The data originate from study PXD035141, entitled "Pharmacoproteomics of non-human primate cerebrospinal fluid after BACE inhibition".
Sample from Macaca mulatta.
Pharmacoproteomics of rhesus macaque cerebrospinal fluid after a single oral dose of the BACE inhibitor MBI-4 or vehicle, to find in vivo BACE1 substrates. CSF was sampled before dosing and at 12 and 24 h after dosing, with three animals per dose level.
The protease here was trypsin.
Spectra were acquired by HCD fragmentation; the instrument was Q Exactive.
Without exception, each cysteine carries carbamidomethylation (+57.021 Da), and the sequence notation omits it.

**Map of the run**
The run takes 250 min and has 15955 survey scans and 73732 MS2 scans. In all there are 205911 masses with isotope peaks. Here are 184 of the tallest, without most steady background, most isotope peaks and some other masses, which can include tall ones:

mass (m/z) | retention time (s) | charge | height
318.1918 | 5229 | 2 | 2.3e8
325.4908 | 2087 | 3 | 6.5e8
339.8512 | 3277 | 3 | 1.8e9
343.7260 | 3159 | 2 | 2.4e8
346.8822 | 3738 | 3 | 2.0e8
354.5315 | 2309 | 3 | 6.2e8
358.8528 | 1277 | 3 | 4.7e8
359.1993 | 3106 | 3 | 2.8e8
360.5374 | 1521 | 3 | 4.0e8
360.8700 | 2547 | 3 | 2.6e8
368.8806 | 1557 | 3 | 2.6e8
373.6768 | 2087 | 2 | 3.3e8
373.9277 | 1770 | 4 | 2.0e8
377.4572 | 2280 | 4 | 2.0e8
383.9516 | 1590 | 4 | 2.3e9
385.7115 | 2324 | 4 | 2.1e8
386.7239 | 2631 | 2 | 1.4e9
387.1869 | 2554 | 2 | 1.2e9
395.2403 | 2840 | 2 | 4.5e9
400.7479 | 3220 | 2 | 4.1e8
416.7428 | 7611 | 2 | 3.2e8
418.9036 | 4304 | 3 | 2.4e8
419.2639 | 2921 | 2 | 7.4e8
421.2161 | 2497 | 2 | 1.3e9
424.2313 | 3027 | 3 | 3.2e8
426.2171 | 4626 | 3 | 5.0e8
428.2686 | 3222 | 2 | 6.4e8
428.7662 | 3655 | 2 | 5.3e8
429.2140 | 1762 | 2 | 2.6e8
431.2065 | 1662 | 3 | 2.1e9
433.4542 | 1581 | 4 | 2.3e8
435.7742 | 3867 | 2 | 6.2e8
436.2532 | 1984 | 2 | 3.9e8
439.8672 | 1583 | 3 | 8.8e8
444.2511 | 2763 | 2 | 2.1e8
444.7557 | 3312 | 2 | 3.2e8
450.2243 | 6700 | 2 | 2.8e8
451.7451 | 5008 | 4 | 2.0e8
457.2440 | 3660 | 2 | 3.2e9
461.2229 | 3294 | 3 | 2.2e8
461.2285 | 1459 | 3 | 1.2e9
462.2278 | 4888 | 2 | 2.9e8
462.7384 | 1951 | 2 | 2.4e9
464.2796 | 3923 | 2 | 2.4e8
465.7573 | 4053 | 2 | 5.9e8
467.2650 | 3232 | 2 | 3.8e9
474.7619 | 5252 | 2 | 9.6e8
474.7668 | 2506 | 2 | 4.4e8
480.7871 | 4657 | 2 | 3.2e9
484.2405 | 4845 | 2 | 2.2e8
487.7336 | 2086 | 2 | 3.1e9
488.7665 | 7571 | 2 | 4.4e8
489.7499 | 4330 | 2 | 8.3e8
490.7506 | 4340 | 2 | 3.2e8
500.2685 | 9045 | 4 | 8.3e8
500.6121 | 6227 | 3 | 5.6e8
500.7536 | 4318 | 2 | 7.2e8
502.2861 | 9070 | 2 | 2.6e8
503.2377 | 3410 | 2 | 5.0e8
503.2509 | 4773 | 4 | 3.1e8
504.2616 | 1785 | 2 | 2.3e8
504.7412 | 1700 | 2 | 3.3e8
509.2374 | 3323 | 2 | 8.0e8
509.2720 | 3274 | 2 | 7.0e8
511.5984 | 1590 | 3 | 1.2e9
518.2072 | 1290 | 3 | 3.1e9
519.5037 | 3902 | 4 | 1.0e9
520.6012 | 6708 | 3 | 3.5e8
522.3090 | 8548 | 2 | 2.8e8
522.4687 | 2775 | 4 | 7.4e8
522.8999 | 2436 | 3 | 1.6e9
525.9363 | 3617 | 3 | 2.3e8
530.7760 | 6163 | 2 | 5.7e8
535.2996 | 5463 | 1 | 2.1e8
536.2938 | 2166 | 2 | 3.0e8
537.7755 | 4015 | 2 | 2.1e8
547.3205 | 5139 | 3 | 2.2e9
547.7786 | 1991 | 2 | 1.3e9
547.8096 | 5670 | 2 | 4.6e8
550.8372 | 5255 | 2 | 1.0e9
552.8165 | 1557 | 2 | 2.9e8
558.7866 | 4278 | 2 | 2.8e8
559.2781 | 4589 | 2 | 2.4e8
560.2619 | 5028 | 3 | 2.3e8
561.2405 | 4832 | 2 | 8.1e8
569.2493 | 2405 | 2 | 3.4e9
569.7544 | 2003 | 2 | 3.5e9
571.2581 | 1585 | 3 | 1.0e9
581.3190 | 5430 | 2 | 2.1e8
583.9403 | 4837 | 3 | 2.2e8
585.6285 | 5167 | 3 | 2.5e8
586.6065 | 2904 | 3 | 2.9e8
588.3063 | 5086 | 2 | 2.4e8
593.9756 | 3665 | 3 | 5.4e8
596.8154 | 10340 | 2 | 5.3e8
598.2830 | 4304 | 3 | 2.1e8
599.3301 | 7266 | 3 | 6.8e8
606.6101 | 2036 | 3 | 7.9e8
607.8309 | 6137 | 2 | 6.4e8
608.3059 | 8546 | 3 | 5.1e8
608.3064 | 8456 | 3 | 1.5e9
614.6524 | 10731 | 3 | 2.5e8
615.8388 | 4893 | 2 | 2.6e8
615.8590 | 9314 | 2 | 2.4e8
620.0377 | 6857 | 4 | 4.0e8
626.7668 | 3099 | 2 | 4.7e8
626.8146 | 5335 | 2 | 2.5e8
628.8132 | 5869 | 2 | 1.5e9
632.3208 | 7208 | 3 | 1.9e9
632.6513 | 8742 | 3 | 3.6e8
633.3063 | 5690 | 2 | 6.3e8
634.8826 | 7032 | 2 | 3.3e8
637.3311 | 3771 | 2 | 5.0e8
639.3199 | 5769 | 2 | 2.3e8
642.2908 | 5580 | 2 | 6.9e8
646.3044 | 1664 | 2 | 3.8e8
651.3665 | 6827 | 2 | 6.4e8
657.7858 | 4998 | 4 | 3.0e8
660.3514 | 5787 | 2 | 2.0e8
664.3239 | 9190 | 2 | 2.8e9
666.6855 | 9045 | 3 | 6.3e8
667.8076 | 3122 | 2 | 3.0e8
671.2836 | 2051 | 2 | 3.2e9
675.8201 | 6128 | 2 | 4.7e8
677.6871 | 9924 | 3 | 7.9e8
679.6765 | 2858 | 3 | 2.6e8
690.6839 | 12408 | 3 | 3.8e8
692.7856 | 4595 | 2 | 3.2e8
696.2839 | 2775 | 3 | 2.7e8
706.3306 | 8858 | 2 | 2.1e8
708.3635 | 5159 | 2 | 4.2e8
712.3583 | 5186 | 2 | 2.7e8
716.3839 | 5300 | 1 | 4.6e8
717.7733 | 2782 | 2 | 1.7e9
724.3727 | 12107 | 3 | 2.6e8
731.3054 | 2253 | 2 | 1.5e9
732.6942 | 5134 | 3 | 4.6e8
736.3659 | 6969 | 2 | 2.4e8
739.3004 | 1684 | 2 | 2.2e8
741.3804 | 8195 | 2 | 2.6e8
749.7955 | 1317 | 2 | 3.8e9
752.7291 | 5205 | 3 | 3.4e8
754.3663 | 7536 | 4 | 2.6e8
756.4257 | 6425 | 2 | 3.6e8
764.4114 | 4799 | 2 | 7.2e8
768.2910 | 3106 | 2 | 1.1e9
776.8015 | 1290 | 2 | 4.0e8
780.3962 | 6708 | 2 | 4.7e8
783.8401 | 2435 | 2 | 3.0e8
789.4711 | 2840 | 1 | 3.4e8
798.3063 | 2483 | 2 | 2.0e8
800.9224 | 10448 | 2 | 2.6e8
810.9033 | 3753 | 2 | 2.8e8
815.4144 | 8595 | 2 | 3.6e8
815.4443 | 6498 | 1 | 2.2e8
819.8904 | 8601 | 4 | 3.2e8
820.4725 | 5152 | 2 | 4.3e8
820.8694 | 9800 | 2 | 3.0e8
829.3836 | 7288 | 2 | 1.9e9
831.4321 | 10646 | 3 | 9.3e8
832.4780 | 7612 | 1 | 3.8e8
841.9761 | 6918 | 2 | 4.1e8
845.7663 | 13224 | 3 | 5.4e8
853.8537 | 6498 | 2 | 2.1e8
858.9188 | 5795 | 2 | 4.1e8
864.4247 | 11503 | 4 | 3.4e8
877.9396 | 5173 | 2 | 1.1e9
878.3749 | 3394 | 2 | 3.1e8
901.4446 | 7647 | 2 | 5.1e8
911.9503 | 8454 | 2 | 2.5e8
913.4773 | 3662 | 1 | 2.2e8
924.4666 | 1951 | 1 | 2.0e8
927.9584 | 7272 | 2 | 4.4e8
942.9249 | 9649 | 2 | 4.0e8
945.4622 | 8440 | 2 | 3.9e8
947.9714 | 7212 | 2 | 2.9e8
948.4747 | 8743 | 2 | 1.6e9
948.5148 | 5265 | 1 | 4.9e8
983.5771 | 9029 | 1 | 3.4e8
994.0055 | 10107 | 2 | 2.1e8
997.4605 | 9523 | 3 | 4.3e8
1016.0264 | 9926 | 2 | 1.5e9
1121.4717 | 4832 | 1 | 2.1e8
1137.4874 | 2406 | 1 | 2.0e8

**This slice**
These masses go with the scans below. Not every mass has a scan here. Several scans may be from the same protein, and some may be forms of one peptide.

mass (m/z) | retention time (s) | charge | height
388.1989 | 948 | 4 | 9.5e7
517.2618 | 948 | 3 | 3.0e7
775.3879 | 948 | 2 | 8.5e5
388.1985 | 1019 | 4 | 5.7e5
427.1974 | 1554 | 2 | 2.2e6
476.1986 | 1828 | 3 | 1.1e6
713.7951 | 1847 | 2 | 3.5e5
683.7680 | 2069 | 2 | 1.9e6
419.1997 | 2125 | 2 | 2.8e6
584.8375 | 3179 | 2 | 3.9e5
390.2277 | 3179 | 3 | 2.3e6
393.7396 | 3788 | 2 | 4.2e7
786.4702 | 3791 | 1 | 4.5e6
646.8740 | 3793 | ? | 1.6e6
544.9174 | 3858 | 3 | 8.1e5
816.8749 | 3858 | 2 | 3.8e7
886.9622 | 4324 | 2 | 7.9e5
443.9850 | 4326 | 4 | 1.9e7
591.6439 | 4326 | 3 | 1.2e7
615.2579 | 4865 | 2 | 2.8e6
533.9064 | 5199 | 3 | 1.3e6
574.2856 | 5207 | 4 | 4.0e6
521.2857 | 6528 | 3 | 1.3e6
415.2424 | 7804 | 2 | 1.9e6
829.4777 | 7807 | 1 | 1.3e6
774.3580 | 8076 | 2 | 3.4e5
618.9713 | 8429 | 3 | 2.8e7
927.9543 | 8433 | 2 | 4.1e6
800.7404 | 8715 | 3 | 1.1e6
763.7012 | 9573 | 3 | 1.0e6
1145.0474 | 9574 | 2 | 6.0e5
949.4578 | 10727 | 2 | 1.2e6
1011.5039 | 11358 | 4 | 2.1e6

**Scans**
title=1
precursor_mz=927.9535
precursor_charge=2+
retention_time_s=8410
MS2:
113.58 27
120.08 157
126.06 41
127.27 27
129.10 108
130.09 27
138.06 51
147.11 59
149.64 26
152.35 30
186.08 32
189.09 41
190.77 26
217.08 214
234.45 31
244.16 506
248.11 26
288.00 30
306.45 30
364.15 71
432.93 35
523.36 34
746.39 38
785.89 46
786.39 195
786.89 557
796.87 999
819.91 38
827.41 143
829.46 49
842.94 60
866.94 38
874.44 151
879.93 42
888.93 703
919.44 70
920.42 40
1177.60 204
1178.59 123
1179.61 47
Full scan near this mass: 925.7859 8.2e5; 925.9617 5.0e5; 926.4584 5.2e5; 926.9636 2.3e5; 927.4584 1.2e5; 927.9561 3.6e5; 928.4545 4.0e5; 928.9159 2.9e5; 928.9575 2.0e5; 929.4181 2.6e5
Candidate peptides:
- SEFSQVSNFFTHSLPK [90%]
Source protein: a variant or close relative of Histidine-rich glycoprotein (HRG, F6ZZL9)
Annotated peaks: 120.08 = imm F, 129.10 = y1-18, 130.09 = y1-17, 147.11 = y1, 189.09 = a2, 217.08 = b2, 244.16 = y2, 364.15 = b3, 746.39 = y13(2+), 819.91 = y14(2+), 829.46 = y7, 919.44 = prec-17(2+), 1177.60 = y10

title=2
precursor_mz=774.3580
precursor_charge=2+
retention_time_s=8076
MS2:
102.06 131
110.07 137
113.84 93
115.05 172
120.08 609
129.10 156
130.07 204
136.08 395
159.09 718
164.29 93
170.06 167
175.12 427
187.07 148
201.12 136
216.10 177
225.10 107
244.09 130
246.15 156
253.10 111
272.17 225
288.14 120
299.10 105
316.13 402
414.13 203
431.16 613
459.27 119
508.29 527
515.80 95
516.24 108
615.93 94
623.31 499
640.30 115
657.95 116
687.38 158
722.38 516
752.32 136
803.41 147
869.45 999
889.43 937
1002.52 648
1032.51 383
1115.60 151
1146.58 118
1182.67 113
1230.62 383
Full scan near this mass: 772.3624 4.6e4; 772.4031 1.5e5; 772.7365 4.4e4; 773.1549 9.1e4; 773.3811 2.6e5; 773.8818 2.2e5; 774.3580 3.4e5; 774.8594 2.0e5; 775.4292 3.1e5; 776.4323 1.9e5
Candidate peptides:
- GGEGTNYFVDFSVR [99%]
Source protein: a variant or close relative of Histidine-rich glycoprotein (HRG, F6ZZL9)
Annotated peaks: 102.06 = imm E, 115.05 = b2, 120.08 = imm F, 136.08 = imm Y, 175.12 = y1, 187.07 = internal-GE, 216.10 = a3, 244.09 = b3, 508.29 = y4, 623.31 = y5, 722.38 = y6, 869.45 = y7, 1032.51 = y8

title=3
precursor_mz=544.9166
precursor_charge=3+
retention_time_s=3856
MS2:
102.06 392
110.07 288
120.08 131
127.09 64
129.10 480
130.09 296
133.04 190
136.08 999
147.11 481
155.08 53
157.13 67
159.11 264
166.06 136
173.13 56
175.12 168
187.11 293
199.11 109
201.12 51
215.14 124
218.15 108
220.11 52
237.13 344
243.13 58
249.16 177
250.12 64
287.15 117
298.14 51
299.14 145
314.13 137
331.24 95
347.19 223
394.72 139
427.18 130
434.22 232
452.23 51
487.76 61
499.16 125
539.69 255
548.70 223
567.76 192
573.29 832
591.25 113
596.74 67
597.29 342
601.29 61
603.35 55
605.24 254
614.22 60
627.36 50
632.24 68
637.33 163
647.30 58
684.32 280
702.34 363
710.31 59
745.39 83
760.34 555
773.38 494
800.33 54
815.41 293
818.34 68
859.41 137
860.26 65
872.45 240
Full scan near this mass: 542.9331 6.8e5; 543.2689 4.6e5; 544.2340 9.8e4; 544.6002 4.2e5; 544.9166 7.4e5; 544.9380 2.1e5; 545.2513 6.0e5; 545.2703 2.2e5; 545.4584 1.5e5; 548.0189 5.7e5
Candidate peptides:
- VSPTDCSAIEPEAEK [90%]
Source protein: Histidine-rich glycoprotein (HRG, F6ZZL9)
Annotated peaks: 102.06 = imm E, 129.10 = y1-18, 130.09 = y1-17, 133.04 = imm C(cam), 147.11 = y1, 159.11 = a2, 187.11 = b2, 287.15 = y5(2+), 298.14 = internal-PEA, 314.13 = internal-PTD, 347.19 = y3, 427.18 = internal-EPEA, 573.29 = y5, 632.24 = internal-PTDCSA, 684.32 = y6-18, 702.34 = y6, 800.33 = b8-18, 815.41 = y7, 818.34 = b8

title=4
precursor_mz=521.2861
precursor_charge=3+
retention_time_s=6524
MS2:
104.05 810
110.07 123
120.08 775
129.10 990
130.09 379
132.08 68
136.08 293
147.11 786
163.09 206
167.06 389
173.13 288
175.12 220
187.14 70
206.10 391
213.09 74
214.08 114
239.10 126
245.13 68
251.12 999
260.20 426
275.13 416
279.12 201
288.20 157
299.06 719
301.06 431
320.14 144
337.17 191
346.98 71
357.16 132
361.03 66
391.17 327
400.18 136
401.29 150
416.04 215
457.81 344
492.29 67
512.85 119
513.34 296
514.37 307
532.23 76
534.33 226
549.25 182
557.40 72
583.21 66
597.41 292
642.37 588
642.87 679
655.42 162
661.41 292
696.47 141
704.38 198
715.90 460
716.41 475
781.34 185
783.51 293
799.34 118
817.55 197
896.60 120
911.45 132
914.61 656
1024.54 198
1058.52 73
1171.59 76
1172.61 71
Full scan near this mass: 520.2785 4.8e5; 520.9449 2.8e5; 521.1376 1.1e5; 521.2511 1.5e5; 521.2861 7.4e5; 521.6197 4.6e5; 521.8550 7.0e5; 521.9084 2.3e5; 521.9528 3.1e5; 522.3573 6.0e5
Candidate peptides:
- MFSEPARADIALLK [99%]
Source protein: Plasminogen (PLG, P12545)
Annotated peaks: 104.05 = imm M, 120.08 = imm F, 129.10 = y1-18, 130.09 = y1-17, 147.11 = y1, 187.14 = y3(2+), 251.12 = a2, 260.20 = y2, 279.12 = b2, 534.33 = y10(2+), 557.40 = y5, 642.37 = y12(2+), 642.87 = y12(2+) isotope, 715.90 = y13(2+), 716.41 = y13(2+) isotope
Apparently also in the isolation window: KPFLLLAIK, charge 2, m/z 521.86; its peaks: 783.51 = b7, 817.55 = y7, 896.60 = b8, 914.61 = y8

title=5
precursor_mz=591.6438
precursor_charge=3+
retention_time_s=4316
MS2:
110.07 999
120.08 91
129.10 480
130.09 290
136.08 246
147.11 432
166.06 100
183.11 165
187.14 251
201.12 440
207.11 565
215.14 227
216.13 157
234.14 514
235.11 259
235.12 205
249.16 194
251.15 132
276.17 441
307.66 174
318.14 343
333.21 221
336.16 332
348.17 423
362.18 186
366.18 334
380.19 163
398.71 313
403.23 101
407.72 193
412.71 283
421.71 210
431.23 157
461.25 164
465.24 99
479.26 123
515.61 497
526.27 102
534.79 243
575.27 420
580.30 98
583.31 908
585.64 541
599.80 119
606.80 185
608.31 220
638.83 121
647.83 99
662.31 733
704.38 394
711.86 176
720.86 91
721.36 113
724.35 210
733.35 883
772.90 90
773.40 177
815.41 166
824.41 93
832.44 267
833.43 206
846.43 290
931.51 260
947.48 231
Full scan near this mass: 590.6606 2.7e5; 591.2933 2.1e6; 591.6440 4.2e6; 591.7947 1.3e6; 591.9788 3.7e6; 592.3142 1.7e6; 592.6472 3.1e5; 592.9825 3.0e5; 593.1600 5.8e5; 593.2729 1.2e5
Candidate peptides:
- EVHLEPHVQEIEVSK [99%]
Source protein: Plasminogen (PLG, P12545)
Annotated peaks: 110.07 = imm H, 129.10 = y1-18, 130.09 = y1-17, 147.11 = y1, 201.12 = a2, 216.13 = y2-18, 234.14 = y2, 251.15 = internal-HL, 333.21 = y3, 348.17 = b3-18, 362.18 = internal-HLE-18, 366.18 = b3, 380.19 = internal-HLE, 407.72 = y7-18(2+), 412.71 = b7-18(2+), 421.71 = b7(2+), 461.25 = b4-18, 479.26 = b4, 515.61 = y13(3+), 526.27 = b9-18(2+), 534.79 = y9(2+), 583.31 = y10(2+), 585.64 = prec-18(3+), 599.80 = b10(2+), 608.31 = b5, 638.83 = y11-18(2+), 647.83 = y11(2+), 704.38 = y6, 711.86 = b12-18(2+), 720.86 = b12(2+), 721.36 = b12(2+) isotope, 772.90 = y13(2+), 815.41 = y7-17, 832.44 = y7, 931.51 = y8
Apparently also in the isolation window: SFTLASPSDTR, charge 2, m/z 591.29; its peaks: 235.11 = b2, 276.17 = y2, 336.16 = b3, 662.31 = y6, 733.35 = y7, 846.43 = y8, 947.48 = y9

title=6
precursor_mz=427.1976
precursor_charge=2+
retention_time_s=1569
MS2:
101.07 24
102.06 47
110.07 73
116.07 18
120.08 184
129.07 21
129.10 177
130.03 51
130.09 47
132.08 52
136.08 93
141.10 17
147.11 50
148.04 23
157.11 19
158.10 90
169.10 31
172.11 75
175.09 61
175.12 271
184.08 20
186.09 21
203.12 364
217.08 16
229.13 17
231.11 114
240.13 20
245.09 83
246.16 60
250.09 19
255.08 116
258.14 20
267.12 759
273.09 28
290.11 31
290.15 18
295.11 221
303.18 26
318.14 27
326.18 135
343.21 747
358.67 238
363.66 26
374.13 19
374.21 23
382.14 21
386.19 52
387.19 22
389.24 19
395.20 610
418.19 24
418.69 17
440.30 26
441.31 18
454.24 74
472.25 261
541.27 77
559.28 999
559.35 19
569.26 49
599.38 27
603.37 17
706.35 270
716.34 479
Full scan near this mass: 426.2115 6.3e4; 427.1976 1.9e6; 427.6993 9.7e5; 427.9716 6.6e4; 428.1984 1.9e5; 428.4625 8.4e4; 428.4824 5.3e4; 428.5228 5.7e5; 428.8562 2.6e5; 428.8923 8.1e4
Candidate peptides:
- M(+15.99)FSEPAR [99%]
Source protein: Plasminogen (PLG, P12545)
Annotated peaks: 102.06 = imm E, 120.08 = imm F, 141.10 = internal-PA-28, 157.11 = y1-18, 169.10 = internal-PA, 175.12 = y1, 217.08 = internal-SE, 229.13 = y2-17, 231.11 = b2-64, 246.16 = y2, 267.12 = a2, 295.11 = b2, 318.14 = b3-64, 326.18 = y3-17, 343.21 = y3, 382.14 = b3, 395.20 = prec-64(2+), 418.19 = prec-18(2+), 418.69 = prec-17(2+), 454.24 = y4-18, 472.25 = y4, 541.27 = y5-18, 559.28 = y5, 706.35 = y6

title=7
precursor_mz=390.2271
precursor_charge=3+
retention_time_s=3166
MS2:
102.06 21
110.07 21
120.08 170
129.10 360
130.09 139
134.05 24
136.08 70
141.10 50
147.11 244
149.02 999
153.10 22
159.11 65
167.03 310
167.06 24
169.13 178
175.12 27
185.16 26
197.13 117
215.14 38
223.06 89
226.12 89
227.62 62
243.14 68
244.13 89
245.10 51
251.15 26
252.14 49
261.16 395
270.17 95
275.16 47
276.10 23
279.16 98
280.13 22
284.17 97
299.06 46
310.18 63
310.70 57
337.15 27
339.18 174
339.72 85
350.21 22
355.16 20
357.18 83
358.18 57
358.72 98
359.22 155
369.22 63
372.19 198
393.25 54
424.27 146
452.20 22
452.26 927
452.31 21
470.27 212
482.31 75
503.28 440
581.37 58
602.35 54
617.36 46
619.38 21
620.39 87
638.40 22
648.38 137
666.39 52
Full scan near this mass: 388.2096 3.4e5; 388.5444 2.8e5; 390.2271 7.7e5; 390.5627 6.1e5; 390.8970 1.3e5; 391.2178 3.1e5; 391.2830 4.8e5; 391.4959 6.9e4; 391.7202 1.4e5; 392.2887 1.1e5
Candidate peptides:
- EARLPVIENK [99%]
Source protein: Plasminogen (PLG, P12545)
Annotated peaks: 102.06 = a1, 129.10 = y1-18, 130.09 = y1-17, 147.11 = y1, 169.13 = internal-PV-28, 197.13 = internal-PV, 215.14 = internal-IE-28, 243.14 = internal-IE, 244.13 = y2-17, 252.14 = y4(2+), 261.16 = y2, 275.16 = b5-18(2+), 284.17 = b5(2+), 339.18 = b3-18, 350.21 = y6(2+), 372.19 = y3-18, 452.26 = b4-18, 470.27 = b4, 503.28 = y4, 602.35 = y5, 638.40 = a6, 648.38 = b6-18, 666.39 = b6

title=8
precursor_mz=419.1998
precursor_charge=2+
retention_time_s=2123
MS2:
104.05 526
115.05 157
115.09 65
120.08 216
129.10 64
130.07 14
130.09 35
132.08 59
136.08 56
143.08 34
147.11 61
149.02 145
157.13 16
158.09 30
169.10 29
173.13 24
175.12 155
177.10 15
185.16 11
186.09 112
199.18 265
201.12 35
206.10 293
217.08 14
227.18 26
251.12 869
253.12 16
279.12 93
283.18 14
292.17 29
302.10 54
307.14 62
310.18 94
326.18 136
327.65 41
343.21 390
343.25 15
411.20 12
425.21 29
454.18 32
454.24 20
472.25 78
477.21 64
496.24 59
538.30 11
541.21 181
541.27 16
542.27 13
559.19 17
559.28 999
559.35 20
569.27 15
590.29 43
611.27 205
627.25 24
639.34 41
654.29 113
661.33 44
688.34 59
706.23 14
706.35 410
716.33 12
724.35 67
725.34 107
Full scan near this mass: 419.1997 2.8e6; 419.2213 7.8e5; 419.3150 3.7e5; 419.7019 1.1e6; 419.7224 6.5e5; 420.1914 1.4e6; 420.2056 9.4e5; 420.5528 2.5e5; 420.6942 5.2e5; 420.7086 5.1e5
Compared with scan 6, this peptide measures about 16.00 Da lighter. The peaks in common include scan 6's y1, y3, y4, y5 and y6. Shifted by that mass: scan 6's b2 to 279.12.
Candidate peptides:
- MFSEPAR [99%]
Source protein: Plasminogen (PLG, P12545)
Annotated peaks: 104.05 = imm M, 120.08 = imm F, 158.09 = y1-17, 169.10 = internal-PA, 175.12 = y1, 217.08 = internal-SE, 251.12 = a2, 279.12 = b2, 326.18 = y3-17, 343.21 = y3, 454.24 = y4-18, 472.25 = y4, 541.27 = y5-18, 559.28 = y5, 688.34 = y6-18, 706.35 = y6

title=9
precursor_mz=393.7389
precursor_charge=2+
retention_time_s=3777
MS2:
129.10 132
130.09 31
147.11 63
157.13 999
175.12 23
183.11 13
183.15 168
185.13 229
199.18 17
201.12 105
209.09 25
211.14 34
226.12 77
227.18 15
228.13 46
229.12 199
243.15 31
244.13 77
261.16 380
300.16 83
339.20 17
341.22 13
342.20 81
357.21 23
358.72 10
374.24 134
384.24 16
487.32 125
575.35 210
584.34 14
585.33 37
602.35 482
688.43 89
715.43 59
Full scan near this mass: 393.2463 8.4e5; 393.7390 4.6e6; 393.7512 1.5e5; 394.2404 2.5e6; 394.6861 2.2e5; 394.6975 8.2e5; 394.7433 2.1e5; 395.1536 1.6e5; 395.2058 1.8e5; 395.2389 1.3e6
Candidate peptides:
- ALDLINK [99%]
Source protein: Histidine-rich glycoprotein (HRG, F6ZZL9)
Annotated peaks: 129.10 = y1-18, 130.09 = y1-17, 147.11 = y1, 157.13 = a2, 185.13 = b2, 199.18 = internal-LI-28, 201.12 = internal-LD-28, 227.18 = internal-LI, 228.13 = internal-IN, 229.12 = internal-LD, 243.15 = y2-18, 244.13 = y2-17, 261.16 = y2, 300.16 = b3, 341.22 = internal-LIN, 342.20 = internal-LDL, 357.21 = y3-17, 374.24 = y3, 487.32 = y4, 584.34 = y5-18, 585.33 = y5-17, 602.35 = y5, 715.43 = y6

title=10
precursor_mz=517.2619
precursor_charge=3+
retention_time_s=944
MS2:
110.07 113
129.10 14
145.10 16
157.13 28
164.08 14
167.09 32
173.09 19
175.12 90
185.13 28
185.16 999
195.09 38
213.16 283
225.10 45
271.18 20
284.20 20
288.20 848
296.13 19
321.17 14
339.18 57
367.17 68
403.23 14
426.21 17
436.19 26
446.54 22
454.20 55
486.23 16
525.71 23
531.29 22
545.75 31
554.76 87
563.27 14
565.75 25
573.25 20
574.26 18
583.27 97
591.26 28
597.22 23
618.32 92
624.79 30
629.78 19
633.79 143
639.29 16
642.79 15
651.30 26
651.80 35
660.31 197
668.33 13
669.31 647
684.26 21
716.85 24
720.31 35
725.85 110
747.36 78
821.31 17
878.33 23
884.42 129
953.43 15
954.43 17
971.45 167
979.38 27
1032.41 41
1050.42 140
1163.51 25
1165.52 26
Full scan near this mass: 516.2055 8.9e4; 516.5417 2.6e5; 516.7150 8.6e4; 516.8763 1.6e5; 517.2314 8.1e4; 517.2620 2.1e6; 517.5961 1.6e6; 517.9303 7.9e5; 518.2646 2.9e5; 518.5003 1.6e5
Candidate peptides:
- VIATGHSHESQDLR [99%]
Source protein: Histidine-rich glycoprotein (HRG, F6ZZL9)
Annotated peaks: 110.07 = imm H, 145.10 = internal-AT-28, 167.09 = internal-GH-28, 173.09 = internal-AT, 175.12 = y1, 185.16 = a2, 195.09 = internal-GH, 213.16 = b2, 225.10 = internal-HS, 271.18 = y2-17, 284.20 = b3, 288.20 = y2, 296.13 = internal-TGH, 367.17 = internal-ATGH, 403.23 = y3, 446.54 = y12(3+), 486.23 = y8(2+), 531.29 = y4, 545.75 = y9-18(2+), 554.76 = y9(2+), 574.26 = y10-18(2+), 583.27 = y10(2+), 618.32 = y5, 624.79 = y11-18(2+), 633.79 = y11(2+), 660.31 = y12-18(2+), 669.31 = y12(2+), 716.85 = y13-18(2+), 725.85 = y13(2+), 747.36 = y6, 884.42 = y7, 954.43 = y8-17, 971.45 = y8, 1165.52 = y10

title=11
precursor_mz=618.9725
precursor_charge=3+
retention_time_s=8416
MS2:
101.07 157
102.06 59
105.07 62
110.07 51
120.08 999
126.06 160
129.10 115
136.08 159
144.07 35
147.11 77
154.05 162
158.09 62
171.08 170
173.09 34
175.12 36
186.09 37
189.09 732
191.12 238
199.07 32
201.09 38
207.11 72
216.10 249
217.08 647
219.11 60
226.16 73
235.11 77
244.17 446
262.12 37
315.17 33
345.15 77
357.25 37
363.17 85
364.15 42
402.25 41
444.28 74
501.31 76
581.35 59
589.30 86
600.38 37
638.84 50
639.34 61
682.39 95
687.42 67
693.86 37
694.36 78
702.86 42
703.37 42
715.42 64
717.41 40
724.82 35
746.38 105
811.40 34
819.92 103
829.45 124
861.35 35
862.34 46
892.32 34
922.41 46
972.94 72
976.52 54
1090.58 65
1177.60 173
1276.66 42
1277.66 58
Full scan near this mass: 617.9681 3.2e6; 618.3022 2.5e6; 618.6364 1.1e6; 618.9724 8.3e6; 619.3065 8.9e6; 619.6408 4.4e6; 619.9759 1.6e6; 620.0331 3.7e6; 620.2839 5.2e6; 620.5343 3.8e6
The same neutral mass as scan 1, at another charge and at about the same time. Recurring here: that scan's b2, b3, y1, y2, y7, y10, y13(2+) and y14(2+).
Candidate peptides:
- SEFSQVSNFFTHSLPK [99%]
Source protein: a variant or close relative of Histidine-rich glycoprotein (HRG, F6ZZL9)
Annotated peaks: 101.07 = imm Q, 102.06 = imm E, 110.07 = imm H, 120.08 = imm F, 129.10 = y1-18, 147.11 = y1, 189.09 = a2, 199.07 = b2-18, 207.11 = internal-FS-28, 216.10 = internal-SQ, 217.08 = b2, 226.16 = y2-18, 235.11 = internal-FS, 244.17 = y2, 262.12 = internal-NF, 315.17 = internal-SQV, 345.15 = internal-FSQ-18, 357.25 = y3, 363.17 = internal-FSQ, 364.15 = b3, 444.28 = y4, 589.30 = y10(2+), 638.84 = y11(2+), 639.34 = y11(2+) isotope, 682.39 = y6, 693.86 = y12-18(2+), 694.36 = y12-17(2+), 746.38 = y13(2+), 811.40 = y14-17(2+), 819.92 = y14(2+), 829.45 = y7, 976.52 = y8, 1090.58 = y9, 1177.60 = y10, 1276.66 = y11, 1277.66 = y11 isotope

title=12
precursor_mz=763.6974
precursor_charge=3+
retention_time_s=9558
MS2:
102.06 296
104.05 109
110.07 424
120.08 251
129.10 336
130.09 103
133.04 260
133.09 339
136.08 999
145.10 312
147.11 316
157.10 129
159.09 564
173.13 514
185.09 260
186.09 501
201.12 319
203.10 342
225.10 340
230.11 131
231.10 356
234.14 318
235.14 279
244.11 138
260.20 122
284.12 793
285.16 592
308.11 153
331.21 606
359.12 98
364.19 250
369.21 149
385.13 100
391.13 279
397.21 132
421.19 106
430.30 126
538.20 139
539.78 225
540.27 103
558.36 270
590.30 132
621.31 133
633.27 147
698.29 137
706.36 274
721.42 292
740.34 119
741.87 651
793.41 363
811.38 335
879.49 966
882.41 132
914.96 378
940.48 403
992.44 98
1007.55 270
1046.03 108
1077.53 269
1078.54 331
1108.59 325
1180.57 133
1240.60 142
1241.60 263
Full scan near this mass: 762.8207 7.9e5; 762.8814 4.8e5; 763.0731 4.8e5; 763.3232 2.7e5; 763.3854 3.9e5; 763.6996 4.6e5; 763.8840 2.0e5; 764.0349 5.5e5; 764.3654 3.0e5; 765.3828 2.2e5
Candidate peptides:
- TECFITGWGETQGTYGAGLLK [99%]
Source protein: Plasminogen (PLG, P12545)
Annotated peaks: 102.06 = imm E, 120.08 = imm F, 129.10 = y1-18, 130.09 = y1-17, 133.04 = imm C(cam), 136.08 = imm Y, 147.11 = y1, 159.09 = imm W, 186.09 = internal-GAG, 203.10 = a2, 231.10 = b2, 260.20 = y2, 391.13 = b3, 421.19 = internal-CFI, 430.30 = y4, 538.20 = b4, 558.36 = y6, 633.27 = b5-18, 721.42 = y7, 879.49 = y9, 1007.55 = y10

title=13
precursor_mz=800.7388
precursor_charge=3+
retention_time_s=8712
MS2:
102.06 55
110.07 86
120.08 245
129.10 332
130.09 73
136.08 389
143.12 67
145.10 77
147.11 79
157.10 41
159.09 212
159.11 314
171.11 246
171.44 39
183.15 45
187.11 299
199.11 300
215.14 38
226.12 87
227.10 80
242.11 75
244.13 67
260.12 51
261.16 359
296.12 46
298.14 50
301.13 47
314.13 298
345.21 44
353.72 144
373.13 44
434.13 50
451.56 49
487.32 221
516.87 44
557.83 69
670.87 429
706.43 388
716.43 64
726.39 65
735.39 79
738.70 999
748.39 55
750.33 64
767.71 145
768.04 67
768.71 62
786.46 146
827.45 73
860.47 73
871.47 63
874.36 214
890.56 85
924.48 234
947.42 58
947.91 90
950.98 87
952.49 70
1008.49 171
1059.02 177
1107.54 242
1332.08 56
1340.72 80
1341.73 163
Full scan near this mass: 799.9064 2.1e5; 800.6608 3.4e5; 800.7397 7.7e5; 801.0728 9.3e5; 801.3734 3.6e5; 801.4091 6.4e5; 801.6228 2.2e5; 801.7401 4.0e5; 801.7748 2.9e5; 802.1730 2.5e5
Relative to scan 3, the neutral mass is about 767.47 Da heavier. The peaks in common include scan 3's b2 and y1. Moved by the same mass, divided by the ion's charge: scan 3's y5(2+) to 670.87 (y12(2+) here).
Candidate peptides:
- VSPTDCSAIEPEAEKALDLINK [99%]
Source protein: Histidine-rich glycoprotein (HRG, F6ZZL9)
Annotated peaks: 102.06 = imm E, 129.10 = y1-18, 130.09 = y1-17, 147.11 = y1, 159.11 = a2, 187.11 = b2, 244.13 = y2-17, 261.16 = y2, 296.12 = internal-PTD-18, 298.14 = internal-PEA, 314.13 = internal-PTD, 434.13 = internal-DCSA, 487.32 = y4, 557.83 = y10(2+), 670.87 = y12(2+), 726.39 = y13-18(2+), 735.39 = y13(2+), 738.70 = y20(3+), 767.71 = y21(3+), 786.46 = y7, 827.45 = y15(2+), 950.98 = y17(2+), 1008.49 = y18(2+), 1059.02 = y19(2+), 1107.54 = y20(2+), 1340.72 = y12

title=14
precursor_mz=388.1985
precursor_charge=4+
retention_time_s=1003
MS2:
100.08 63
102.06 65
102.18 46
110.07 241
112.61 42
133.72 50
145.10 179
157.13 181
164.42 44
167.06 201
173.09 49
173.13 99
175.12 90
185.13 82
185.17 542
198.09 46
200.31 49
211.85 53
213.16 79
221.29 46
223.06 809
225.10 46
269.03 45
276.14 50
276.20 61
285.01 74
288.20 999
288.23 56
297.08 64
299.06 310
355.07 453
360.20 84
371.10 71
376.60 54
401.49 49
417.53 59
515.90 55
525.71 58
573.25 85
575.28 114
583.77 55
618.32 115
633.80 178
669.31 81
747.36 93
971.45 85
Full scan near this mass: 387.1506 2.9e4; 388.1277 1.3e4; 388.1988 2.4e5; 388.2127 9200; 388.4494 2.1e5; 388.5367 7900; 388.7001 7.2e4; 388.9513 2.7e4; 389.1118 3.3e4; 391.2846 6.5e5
The same neutral mass as scan 10, in a different charge state. Shared peaks include scan 10's b2, y1, y2, y5, y6, y8, y11(2+) and y12(2+).
Candidate peptides:
- VIATGHSHESQDLR [99%]
Source protein: Histidine-rich glycoprotein (HRG, F6ZZL9)
Annotated peaks: 102.06 = imm E, 110.07 = imm H, 175.12 = y1, 185.17 = a2, 213.16 = b2, 288.20 = y2, 618.32 = y5, 633.80 = y11(2+), 669.31 = y12(2+), 747.36 = y6, 971.45 = y8

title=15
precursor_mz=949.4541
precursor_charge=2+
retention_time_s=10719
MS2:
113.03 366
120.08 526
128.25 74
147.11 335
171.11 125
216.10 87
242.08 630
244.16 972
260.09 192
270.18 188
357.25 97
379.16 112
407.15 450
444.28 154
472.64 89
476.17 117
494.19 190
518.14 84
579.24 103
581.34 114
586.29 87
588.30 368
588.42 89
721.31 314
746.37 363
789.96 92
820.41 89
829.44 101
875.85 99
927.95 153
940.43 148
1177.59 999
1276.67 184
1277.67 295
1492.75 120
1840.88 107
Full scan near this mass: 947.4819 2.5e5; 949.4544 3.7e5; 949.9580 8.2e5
Relative to scan 11, this peptide measures about 43.00 Da heavier. Shared peaks include that scan's y1, y2, y3, y4, y7, y10, y11 and y13(2+). Moved by the same mass: scan 11's b2 to 260.09, b3 to 407.15.
Candidate peptides:
- (+43.01)-SEFSQVSNFFTHSLPK [90%]
Source protein: a variant or close relative of Histidine-rich glycoprotein (HRG, F6ZZL9)
Annotated peaks: 120.08 = imm F, 147.11 = y1, 216.10 = internal-SQ, 242.08 = b2-18, 244.16 = y2, 260.09 = b2, 357.25 = y3, 379.16 = a3, 407.15 = b3, 444.28 = y4, 476.17 = b4-18, 494.19 = b4, 581.34 = y5, 721.31 = b6, 746.37 = y13(2+), 829.44 = y7, 1177.59 = y10, 1276.67 = y11

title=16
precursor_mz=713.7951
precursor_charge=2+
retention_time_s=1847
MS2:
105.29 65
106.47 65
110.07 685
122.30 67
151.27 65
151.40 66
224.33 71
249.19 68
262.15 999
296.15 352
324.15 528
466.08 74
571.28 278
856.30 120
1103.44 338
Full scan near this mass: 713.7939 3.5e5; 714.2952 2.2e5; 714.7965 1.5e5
Candidate peptides:
- HWNECEPPDSR [90%]
Source protein: Histidine-rich glycoprotein (HRG, F6ZZL9)
Annotated peaks: 110.07 = imm H, 262.15 = y2, 296.15 = a2, 324.15 = b2, 571.28 = y5, 856.30 = b6, 1103.44 = y9

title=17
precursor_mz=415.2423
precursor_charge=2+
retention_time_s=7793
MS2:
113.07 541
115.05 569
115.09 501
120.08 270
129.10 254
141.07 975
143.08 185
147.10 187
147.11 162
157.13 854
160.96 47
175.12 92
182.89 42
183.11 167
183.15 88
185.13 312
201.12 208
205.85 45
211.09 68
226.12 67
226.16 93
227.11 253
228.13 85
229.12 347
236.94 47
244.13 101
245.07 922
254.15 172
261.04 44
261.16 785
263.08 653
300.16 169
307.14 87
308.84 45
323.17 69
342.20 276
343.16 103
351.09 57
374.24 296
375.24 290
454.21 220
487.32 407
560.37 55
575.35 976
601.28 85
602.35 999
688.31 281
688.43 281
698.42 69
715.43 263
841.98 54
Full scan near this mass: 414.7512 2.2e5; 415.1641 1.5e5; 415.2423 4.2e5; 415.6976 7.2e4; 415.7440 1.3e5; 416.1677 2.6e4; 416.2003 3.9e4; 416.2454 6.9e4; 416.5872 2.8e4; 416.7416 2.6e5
Relative to scan 9, this peptide measures about 43.01 Da heavier. Shared peaks include that scan's y1, y2, y3, y4, y5 and y6. Shifted by that mass: scan 9's b2 to 228.13, b3 to 343.16.
Candidate peptides:
- (+43.01)-ALDLINK [85%]
Source protein: Histidine-rich glycoprotein (HRG, F6ZZL9)
Annotated peaks: 115.05 = b1, 129.10 = y1-18, 147.11 = y1, 228.13 = b2, 244.13 = y2-17, 261.16 = y2, 342.20 = internal-LDL, 343.16 = b3, 374.24 = y3, 487.32 = y4, 602.35 = y5, 715.43 = y6

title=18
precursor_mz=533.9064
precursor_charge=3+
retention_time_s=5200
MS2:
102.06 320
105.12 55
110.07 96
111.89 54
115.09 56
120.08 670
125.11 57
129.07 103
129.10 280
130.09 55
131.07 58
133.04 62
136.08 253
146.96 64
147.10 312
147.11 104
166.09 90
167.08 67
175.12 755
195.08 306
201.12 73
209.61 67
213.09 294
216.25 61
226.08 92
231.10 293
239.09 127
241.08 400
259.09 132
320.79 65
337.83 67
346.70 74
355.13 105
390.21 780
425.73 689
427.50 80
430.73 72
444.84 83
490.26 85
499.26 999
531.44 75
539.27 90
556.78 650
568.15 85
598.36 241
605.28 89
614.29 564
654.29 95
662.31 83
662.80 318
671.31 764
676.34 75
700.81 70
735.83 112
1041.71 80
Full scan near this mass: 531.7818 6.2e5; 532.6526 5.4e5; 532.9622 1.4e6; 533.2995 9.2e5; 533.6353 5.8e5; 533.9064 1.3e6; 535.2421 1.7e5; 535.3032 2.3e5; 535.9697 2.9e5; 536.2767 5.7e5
Candidate peptides:
- EENDDFASFRVDR [99%]
Source protein: Histidine-rich glycoprotein (HRG, F6ZZL9)
Annotated peaks: 102.06 = a1, 120.08 = imm F, 175.12 = y1, 231.10 = a2, 241.08 = b2-18, 259.09 = b2, 346.70 = y5(2+), 355.13 = b3-18, 390.21 = y6(2+), 425.73 = y7(2+), 490.26 = y8-18(2+), 499.26 = y8(2+), 556.78 = y9(2+), 605.28 = y10-18(2+), 614.29 = y10(2+), 662.31 = y11-18(2+), 662.80 = y11-17(2+), 671.31 = y11(2+), 735.83 = y12(2+)

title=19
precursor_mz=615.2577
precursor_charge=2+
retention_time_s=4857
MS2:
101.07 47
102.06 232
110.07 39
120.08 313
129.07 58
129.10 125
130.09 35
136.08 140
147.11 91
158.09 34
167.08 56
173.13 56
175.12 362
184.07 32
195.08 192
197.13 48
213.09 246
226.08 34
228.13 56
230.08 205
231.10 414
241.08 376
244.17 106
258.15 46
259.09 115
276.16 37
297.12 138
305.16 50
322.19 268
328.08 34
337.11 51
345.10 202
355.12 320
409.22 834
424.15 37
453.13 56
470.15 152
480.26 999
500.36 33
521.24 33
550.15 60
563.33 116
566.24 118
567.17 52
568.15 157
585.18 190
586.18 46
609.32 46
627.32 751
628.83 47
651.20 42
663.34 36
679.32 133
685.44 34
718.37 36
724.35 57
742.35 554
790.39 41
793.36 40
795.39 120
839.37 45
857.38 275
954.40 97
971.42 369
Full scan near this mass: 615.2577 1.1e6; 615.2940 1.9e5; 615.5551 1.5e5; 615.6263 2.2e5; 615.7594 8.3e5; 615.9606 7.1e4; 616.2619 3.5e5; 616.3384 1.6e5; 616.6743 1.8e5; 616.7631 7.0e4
Candidate peptides:
- EENDDFASFR [99%]
Source protein: Histidine-rich glycoprotein (HRG, F6ZZL9)
Annotated peaks: 102.06 = a1, 120.08 = imm F, 158.09 = y1-17, 175.12 = y1, 230.08 = internal-ND, 231.10 = a2, 241.08 = b2-18, 259.09 = b2, 305.16 = y2-17, 322.19 = y2, 345.10 = internal-NDD, 355.12 = b3-18, 409.22 = y3, 470.15 = b4-18, 480.26 = y4, 585.18 = b5-18, 627.32 = y5, 724.35 = y6-18, 742.35 = y6, 839.37 = y7-18, 857.38 = y7, 954.40 = y8-17, 971.42 = y8

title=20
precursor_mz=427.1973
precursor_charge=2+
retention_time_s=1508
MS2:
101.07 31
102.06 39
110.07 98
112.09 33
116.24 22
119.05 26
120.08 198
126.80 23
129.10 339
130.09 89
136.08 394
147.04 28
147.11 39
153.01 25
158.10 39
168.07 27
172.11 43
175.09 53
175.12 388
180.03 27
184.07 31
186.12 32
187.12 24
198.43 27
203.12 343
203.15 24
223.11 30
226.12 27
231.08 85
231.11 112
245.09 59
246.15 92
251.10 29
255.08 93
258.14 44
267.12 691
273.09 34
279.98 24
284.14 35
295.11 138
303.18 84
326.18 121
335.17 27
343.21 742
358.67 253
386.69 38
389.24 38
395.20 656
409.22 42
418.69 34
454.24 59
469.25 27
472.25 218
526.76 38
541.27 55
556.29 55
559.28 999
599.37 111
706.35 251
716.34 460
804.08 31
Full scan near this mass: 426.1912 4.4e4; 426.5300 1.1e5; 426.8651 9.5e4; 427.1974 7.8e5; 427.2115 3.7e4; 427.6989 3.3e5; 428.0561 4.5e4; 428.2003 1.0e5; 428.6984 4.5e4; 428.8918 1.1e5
The same precursor as scan 6. The peaks in common include that scan's b2, y1, y2, y3, y4, y5 and y6.
Candidate peptides:
- M(+15.99)FSEPAR [99%]
Source protein: Plasminogen (PLG, P12545)
Annotated peaks: 102.06 = imm E, 112.09 = imm R-17, 120.08 = imm F, 175.12 = y1, 231.11 = b2-64, 246.15 = y2, 267.12 = a2, 295.11 = b2, 326.18 = y3-17, 343.21 = y3, 395.20 = prec-64(2+), 418.69 = prec-17(2+), 454.24 = y4-18, 472.25 = y4, 541.27 = y5-18, 559.28 = y5, 706.35 = y6

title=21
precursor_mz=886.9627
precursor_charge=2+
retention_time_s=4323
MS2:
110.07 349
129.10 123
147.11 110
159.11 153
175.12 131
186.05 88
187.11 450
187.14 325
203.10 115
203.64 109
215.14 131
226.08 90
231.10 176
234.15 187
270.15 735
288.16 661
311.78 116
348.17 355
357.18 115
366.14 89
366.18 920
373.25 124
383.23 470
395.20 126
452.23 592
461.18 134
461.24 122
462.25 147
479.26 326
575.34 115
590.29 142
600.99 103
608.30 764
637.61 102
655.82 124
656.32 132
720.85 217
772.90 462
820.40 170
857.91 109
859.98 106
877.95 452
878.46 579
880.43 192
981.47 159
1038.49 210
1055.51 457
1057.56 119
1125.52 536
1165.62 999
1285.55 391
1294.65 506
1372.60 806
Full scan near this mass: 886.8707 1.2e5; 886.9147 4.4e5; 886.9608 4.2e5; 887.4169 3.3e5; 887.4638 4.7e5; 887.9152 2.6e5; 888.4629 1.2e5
The same neutral mass as scan 5, in a different charge state and at about the same time. The peaks in common include that scan's b3, b4, b5, b12(2+), y1, y2 and y13(2+).
Candidate peptides:
- EVHLEPHVQEIEVSK [99%]
Source protein: Plasminogen (PLG, P12545)
Annotated peaks: 110.07 = imm H, 129.10 = y1-18, 147.11 = y1, 159.11 = internal-VS-28, 187.11 = internal-VS, 234.15 = y2, 348.17 = b3-18, 357.18 = internal-VQE, 366.18 = b3, 461.24 = b4-18, 462.25 = y4, 479.26 = b4, 575.34 = y5, 590.29 = b5-18, 608.30 = b5, 720.85 = b12(2+), 772.90 = y13(2+), 877.95 = prec-18(2+), 878.46 = prec-17(2+), 1165.62 = y10, 1294.65 = y11

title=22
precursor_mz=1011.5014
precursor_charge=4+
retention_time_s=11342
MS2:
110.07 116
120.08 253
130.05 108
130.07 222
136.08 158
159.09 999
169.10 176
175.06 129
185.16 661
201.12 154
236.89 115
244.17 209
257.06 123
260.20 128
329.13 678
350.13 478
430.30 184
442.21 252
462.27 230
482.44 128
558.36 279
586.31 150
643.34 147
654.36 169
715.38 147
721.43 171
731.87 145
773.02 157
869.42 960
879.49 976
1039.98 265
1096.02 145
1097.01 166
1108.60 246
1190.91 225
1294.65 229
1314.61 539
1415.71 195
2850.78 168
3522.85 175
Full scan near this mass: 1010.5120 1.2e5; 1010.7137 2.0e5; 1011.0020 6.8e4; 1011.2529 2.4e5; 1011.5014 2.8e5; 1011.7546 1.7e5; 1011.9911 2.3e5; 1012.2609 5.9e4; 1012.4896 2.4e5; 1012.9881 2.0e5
Candidate peptides:
- VIPACLPSPNYVVADRTECFITGWGETQGTYGAGLLK isolated at M+2 [35%]
- VIPACLPSPN(+0.98)YVVADRTECFITGWGETQGTYGAGLLK isolated at M+1 [25%]
Source protein: Plasminogen (PLG, P12545), if the peptide is right
Annotated peaks (best match): 120.08 = imm F, 136.08 = imm Y, 159.09 = imm W, 169.10 = internal-PA, 185.16 = a2, 260.20 = y2, 329.13 = internal-PAC, 430.30 = y4, 442.21 = internal-IPAC, 558.36 = y6, 654.36 = b6, 721.43 = y7, 731.87 = y14-18(2+), 879.49 = y9, 1108.60 = y11, 1294.65 = y13

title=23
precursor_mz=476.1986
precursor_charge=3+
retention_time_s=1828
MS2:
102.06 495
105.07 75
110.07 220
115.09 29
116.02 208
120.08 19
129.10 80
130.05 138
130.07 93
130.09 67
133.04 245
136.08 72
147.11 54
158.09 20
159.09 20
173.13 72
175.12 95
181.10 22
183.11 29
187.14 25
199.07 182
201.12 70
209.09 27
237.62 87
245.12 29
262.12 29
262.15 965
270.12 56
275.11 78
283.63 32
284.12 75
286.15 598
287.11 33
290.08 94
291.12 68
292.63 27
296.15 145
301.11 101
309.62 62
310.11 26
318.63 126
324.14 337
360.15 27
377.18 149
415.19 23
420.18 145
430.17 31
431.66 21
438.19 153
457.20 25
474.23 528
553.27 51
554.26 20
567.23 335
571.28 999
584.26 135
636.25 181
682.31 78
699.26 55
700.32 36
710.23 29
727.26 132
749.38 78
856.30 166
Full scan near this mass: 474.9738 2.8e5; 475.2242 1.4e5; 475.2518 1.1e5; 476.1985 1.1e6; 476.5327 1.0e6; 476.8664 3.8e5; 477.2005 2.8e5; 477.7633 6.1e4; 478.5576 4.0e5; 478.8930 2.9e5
Same neutral mass as scan 16, at another charge and at about the same time. The peaks in common include scan 16's b2, b6, y2 and y5.
Candidate peptides:
- HWNECEPPDSR [99%]
Source protein: Histidine-rich glycoprotein (HRG, F6ZZL9)
Annotated peaks: 102.06 = imm E, 110.07 = imm H, 133.04 = imm C(cam), 158.09 = y1-17, 159.09 = imm W, 175.12 = y1, 237.62 = y4(2+), 245.12 = y2-17, 262.15 = y2, 275.11 = b4-18(2+), 284.12 = b4(2+), 286.15 = y5(2+), 290.08 = internal-EC, 296.15 = a2, 324.14 = b2, 360.15 = y3-17, 377.18 = y3, 420.18 = b3-18, 430.17 = internal-WNE, 438.19 = b3, 457.20 = y4-17, 474.23 = y4, 553.27 = y5-18, 554.26 = y5-17, 567.23 = b4, 571.28 = y5, 682.31 = y6-18, 699.26 = a5, 700.32 = y6, 710.23 = b5-17, 727.26 = b5, 856.30 = b6

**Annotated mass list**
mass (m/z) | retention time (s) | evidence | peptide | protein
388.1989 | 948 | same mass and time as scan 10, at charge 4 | VIATGHSHESQDLR | HRG
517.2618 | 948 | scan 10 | VIATGHSHESQDLR | HRG
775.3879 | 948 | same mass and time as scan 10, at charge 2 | VIATGHSHESQDLR | HRG
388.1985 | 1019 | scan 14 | VIATGHSHESQDLR | HRG
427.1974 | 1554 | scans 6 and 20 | M(+15.99)FSEPAR | PLG
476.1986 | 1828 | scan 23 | HWNECEPPDSR | HRG
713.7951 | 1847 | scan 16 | HWNECEPPDSR | HRG
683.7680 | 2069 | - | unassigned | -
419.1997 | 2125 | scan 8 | MFSEPAR | PLG
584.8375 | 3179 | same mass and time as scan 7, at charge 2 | EARLPVIENK | PLG
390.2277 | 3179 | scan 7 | EARLPVIENK | PLG
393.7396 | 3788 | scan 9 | ALDLINK | HRG
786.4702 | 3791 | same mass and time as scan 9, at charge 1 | ALDLINK | HRG
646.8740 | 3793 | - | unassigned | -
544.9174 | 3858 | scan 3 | VSPTDCSAIEPEAEK | HRG
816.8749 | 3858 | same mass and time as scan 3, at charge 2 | VSPTDCSAIEPEAEK | HRG
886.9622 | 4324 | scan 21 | EVHLEPHVQEIEVSK | PLG
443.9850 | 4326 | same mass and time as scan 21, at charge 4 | EVHLEPHVQEIEVSK | PLG
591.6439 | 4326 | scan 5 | EVHLEPHVQEIEVSK | PLG
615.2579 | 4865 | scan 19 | EENDDFASFR | HRG
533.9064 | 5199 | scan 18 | EENDDFASFRVDR | HRG
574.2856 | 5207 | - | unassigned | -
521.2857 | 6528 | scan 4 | MFSEPARADIALLK | PLG
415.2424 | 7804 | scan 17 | (+43.01)-ALDLINK | HRG
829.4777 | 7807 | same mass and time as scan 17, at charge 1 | (+43.01)-ALDLINK | HRG
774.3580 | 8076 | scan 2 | GGEGTNYFVDFSVR | a variant or close relative of HRG
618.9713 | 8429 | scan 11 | SEFSQVSNFFTHSLPK | a variant or close relative of HRG
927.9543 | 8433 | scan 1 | SEFSQVSNFFTHSLPK | a variant or close relative of HRG
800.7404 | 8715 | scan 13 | VSPTDCSAIEPEAEKALDLINK | HRG
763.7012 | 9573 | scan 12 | TECFITGWGETQGTYGAGLLK | PLG
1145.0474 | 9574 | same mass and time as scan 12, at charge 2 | TECFITGWGETQGTYGAGLLK | PLG
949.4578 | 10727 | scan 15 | (+43.01)-SEFSQVSNFFTHSLPK | a variant or close relative of HRG
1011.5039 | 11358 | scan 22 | VIPACLPSPNYVVADRTECFITGWGETQGTYGAGLLK isolated at M+2 (only a guess) | PLG, if the peptide is right

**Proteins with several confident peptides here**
- Scans 1, 2, 3, 9, 10, 11, 13, 14, 15, 16, 17, 18, 19 and 23: 9 peptides of Histidine-rich glycoprotein (HRG, F6ZZL9) or of its close relatives.
- Scans 4, 5, 6, 7, 8, 12, 20 and 21: 5 peptides of Plasminogen (PLG, P12545). These scans cover residues 642-670 and 697-727 of its 810 residues. Scan 22 may belong here too.